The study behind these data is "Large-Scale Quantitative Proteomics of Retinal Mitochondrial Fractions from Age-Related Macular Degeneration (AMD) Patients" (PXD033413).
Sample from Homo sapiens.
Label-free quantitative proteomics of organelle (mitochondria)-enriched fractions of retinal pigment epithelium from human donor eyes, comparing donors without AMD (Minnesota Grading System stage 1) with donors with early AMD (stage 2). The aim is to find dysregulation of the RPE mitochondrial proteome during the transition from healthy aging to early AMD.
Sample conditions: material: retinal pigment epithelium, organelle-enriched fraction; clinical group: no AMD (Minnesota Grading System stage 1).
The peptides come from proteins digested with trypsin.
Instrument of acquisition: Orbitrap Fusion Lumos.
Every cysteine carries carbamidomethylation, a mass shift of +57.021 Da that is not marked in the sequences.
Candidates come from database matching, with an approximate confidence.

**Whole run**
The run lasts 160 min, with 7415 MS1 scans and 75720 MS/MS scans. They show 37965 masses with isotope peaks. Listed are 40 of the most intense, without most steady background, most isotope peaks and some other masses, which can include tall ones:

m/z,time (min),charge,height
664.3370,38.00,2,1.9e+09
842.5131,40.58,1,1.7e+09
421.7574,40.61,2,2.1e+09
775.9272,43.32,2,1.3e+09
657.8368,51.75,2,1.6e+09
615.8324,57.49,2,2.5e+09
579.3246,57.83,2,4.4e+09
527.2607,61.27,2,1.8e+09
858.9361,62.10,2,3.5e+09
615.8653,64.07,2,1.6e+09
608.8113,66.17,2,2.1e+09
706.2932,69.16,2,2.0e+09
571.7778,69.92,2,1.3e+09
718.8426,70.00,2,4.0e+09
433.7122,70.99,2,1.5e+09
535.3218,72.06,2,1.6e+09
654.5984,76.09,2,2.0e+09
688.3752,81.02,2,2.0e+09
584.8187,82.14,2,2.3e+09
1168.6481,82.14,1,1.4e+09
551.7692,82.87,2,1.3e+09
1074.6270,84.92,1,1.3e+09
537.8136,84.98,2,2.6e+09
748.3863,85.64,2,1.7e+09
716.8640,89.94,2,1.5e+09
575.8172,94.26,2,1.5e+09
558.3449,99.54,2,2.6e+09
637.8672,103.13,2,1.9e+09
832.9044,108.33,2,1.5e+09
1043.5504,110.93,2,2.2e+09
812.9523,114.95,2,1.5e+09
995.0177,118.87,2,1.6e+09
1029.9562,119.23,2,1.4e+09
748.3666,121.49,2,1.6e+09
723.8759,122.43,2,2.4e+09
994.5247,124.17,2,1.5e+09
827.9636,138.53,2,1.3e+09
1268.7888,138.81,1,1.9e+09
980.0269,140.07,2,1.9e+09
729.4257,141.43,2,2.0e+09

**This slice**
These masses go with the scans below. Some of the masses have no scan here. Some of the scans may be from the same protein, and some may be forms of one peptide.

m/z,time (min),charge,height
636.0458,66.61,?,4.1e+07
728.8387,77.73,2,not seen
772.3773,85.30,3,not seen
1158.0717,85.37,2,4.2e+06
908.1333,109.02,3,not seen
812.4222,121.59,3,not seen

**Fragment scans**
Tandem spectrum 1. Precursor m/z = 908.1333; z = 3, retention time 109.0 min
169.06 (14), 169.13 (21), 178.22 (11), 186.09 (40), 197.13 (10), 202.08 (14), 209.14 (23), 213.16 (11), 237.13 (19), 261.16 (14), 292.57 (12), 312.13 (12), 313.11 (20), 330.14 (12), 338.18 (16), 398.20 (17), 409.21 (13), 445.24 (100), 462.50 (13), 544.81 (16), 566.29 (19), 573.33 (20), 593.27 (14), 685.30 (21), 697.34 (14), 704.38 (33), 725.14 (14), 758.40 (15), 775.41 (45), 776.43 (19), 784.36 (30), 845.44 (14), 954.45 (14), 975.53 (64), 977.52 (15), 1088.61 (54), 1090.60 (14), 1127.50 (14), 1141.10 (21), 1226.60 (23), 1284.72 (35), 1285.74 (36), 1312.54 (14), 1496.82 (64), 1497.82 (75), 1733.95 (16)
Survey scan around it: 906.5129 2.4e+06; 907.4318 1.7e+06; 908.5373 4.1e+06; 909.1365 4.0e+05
Assigned peaks:
  261.16 y_2 +NK
  445.24 y_4 +PS
  573.33 y_5 +K
  704.38 y_6 +M
  775.41 y_7 +A
  975.53 y_9 +SI
  1088.61 y_10 +I
  544.81 y_10++
  1284.72 y_12 +PV
  1496.82 y_14 +PD
  186.09 b_2 +AN
  330.14 b_4 +SG
  1127.50 b_11
  1226.60 b_12 +V
  758.40 y_7-NH3
  169.06 b_2-NH3
  312.13 b_4-H2O
  313.11 b_4-NH3
  169.13 VP-CO internal
  197.13 VP internal
  202.08 NS internal
  209.14 HV-CO internal
  213.16 VI internal
  237.13 HV internal
  338.18 SIH internal
  1497.82 y_14 13C
Putative IDs:
1. ANSGLSMESIHVPDPVISIAMKPSNK: 0.90
Protein: Elongation factor G, mitochondrial (GFM1, Q96RP9)

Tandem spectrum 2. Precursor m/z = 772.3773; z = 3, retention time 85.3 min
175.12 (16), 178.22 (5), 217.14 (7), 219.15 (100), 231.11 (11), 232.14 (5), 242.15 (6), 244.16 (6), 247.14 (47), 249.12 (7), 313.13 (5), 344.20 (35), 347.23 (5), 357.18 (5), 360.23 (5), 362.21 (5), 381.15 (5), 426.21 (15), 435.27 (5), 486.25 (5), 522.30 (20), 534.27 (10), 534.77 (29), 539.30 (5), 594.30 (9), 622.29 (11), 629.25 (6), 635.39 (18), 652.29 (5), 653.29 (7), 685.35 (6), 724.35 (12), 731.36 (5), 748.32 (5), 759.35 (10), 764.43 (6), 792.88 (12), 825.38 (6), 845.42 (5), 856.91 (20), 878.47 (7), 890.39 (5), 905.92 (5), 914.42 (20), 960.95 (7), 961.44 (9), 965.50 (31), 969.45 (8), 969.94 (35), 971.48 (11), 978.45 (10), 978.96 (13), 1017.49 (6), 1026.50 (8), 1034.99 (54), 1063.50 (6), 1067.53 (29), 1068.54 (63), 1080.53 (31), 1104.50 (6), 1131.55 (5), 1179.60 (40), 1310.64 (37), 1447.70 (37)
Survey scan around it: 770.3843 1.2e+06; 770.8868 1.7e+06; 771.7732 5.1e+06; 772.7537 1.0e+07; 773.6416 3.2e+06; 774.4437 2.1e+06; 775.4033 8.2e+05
Assigned peaks:
  175.12 y_1 +R
  435.27 y_3 +FI
  522.30 y_4 +S
  635.39 y_5 +I
  764.43 y_6 +E
  878.47 y_7 +N
  965.50 y_8 +S
  1080.53 y_9 +D
  1179.60 y_10 +V
  1310.64 y_11 +M
  1447.70 y_12 +H
  724.35 y_12++
  792.88 y_13++ +H
  856.91 y_15++ +GA
  914.42 y_16++ +D
  978.45 y_17++ +Q
  1034.99 y_18++ +L
  247.14 b_2 +FV
  360.23 b_3 +L
  1063.50 y_9-NH3
  969.45 y_17-H2O++
  969.94 y_17-NH3++
  219.15 a_2
  242.15 LQ internal
  357.18 LQD internal
  381.15 DGAH internal
  978.96 y_17++ 13C
Putative IDs:
1. FVLQDGAHHMVDSNEISFIR: 0.99
Protein: Elongation factor G, mitochondrial (GFM1, Q96RP9)

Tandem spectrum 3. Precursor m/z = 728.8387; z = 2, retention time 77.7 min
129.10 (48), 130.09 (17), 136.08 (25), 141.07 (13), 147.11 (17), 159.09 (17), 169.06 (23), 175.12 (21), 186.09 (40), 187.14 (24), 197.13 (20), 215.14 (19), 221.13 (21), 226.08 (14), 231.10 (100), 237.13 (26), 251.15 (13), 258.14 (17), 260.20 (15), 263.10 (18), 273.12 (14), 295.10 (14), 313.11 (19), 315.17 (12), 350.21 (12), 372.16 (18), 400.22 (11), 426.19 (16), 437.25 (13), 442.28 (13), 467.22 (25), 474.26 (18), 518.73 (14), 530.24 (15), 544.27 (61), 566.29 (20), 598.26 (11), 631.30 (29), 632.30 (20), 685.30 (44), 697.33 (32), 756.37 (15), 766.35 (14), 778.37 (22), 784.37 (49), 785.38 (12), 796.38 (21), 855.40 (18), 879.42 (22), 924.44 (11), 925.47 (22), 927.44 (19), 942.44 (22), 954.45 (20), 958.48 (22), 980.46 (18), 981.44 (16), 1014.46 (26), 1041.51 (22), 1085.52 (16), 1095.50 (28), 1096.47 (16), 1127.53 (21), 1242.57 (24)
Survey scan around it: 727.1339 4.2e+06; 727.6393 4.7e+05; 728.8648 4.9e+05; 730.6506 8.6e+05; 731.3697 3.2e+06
Compared with scan 1, the neutral mass is about 1265.72 Da lighter. Shared peaks include that scan's b_2 and b_11. Shifted by that mass: that scan's y_14 to 231.10 (y_2 here).
Assigned peaks:
  231.10 y_2 +PD
  467.22 y_4 +HV
  796.38 y_7 +ESI
  927.44 y_8 +M
  1014.46 y_9 +S
  186.09 b_2 +AN
  273.12 b_3 +S
  1127.53 b_11
  778.37 y_7-H2O
  169.06 b_2-NH3
  313.11 b_4-NH3
  426.19 b_5-NH3
  258.14 SGL internal
  437.25 SIHV internal
Putative IDs:
1. ANSGLSMESIHVPD: 0.99
Protein: Elongation factor G, mitochondrial (GFM1, Q96RP9)

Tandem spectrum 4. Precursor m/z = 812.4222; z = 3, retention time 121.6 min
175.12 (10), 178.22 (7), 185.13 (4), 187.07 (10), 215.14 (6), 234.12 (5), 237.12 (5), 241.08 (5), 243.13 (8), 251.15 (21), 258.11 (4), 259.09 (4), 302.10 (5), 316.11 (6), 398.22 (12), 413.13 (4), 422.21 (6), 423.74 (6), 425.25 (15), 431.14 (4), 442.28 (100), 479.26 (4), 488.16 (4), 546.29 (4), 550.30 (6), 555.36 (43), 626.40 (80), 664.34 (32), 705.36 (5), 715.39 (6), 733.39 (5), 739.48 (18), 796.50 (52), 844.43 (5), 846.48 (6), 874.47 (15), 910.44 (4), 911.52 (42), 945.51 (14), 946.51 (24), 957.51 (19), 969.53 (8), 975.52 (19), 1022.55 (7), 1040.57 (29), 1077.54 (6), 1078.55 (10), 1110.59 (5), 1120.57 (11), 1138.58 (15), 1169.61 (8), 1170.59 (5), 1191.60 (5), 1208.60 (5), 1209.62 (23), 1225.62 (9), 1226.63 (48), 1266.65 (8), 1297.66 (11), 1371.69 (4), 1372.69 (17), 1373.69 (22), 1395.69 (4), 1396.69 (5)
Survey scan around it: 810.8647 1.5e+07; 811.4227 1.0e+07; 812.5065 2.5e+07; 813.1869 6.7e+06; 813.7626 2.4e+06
Assigned peaks:
  175.12 y_1 +R
  442.28 y_4 +PGL
  555.36 y_5 +L
  626.40 y_6 +A
  739.48 y_7 +L
  796.50 y_8 +G
  911.52 y_9 +D
  1040.57 y_10 +E
  1169.61 y_11 +E
  1226.63 y_12 +G
  1297.66 y_13 +A
  243.13 b_2 +LE
  550.30 b_5 +LGH
  664.34 b_6 +N
  874.47 b_8 +PL
  975.52 b_9 +T
  1138.58 b_10 +Y
  1209.62 b_11 +A
  1266.65 b_12 +G
  1395.69 b_13 +E
  425.25 y_4-NH3
  1022.55 y_10-H2O
  957.51 b_9-H2O
  479.26 b_9-H2O++
  1120.57 b_10-H2O
  1191.60 b_11-H2O
  215.14 a_2
  846.48 a_8
  1110.59 a_10
  185.13 LA internal
  187.07 GE internal
  241.08 EE-H2O internal
  258.11 AGE internal
  259.09 EE internal
  302.10 EDG internal
  316.11 GEE internal
  422.21 LGHN internal
  431.14 GEED internal
  546.29 PLTYA internal
  1396.69 b_13 13C
Putative IDs:
1. LELGHNPLTYAGEEDGLALPGLR: 0.99
Protein: Chondroadherin-like protein (CHADL, Q6NUI6)

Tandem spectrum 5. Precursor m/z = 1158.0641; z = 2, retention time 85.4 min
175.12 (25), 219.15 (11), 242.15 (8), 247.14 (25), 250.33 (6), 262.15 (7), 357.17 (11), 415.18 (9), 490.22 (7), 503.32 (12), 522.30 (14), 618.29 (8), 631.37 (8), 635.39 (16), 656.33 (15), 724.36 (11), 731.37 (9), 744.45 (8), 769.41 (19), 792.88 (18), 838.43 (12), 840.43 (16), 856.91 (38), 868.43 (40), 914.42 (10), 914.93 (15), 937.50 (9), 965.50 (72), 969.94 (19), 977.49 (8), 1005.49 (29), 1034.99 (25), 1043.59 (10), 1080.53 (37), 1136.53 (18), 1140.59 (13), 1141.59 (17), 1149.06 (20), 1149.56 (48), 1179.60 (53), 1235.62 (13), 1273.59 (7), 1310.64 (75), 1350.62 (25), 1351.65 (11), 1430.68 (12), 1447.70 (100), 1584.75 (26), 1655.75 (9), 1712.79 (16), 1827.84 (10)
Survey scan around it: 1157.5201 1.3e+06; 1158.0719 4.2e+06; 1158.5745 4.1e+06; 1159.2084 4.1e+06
Same neutral mass as scan 2, in a different charge state and at about the same time. Shared peaks include scan 2's y_10, y_11, y_12, y_12++, y_13++, y_15++, y_16++ and y_18++.
Assigned peaks:
  175.12 y_1 +R
  522.30 y_4 +SFI
  635.39 y_5 +I
  965.50 y_8 +SNE
  1080.53 y_9 +D
  1179.60 y_10 +V
  1310.64 y_11 +M
  1447.70 y_12 +H
  724.36 y_12++
  1584.75 y_13 +H
  792.88 y_13++
  856.91 y_15++ +GA
  1827.84 y_16 +D
  914.42 y_16++
  1034.99 y_18++ +LQ
  247.14 b_2 +FV
  731.37 b_7
  868.43 b_8 +H
  1005.49 b_9 +H
  1136.53 b_10 +M
  1350.62 b_12 +VD
  1430.68 y_12-NH3
  969.94 y_17-NH3++
  219.15 a_2
  840.43 a_8
  977.49 a_9
  1149.06 precursor-H2O++
  1149.56 precursor-NH3++
  242.15 LQ internal
  357.17 LQD internal
  914.93 y_16++ 13C
Putative IDs:
1. FVLQDGAHHMVDSNEISFIR: 0.99
Protein: Elongation factor G, mitochondrial (GFM1, Q96RP9)

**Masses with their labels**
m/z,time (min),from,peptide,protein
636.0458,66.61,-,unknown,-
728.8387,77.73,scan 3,ANSGLSMESIHVPD,GFM1
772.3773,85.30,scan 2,FVLQDGAHHMVDSNEISFIR,GFM1
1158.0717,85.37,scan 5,FVLQDGAHHMVDSNEISFIR,GFM1
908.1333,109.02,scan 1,ANSGLSMESIHVPDPVISIAMKPSNK,GFM1
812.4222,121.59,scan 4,LELGHNPLTYAGEEDGLALPGLR,CHADL

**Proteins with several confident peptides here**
- Scans 1, 2, 3 and 5: 3 peptides of Elongation factor G, mitochondrial (GFM1, Q96RP9). These scans cover residues 435-460 and 609-628 of its 751 residues.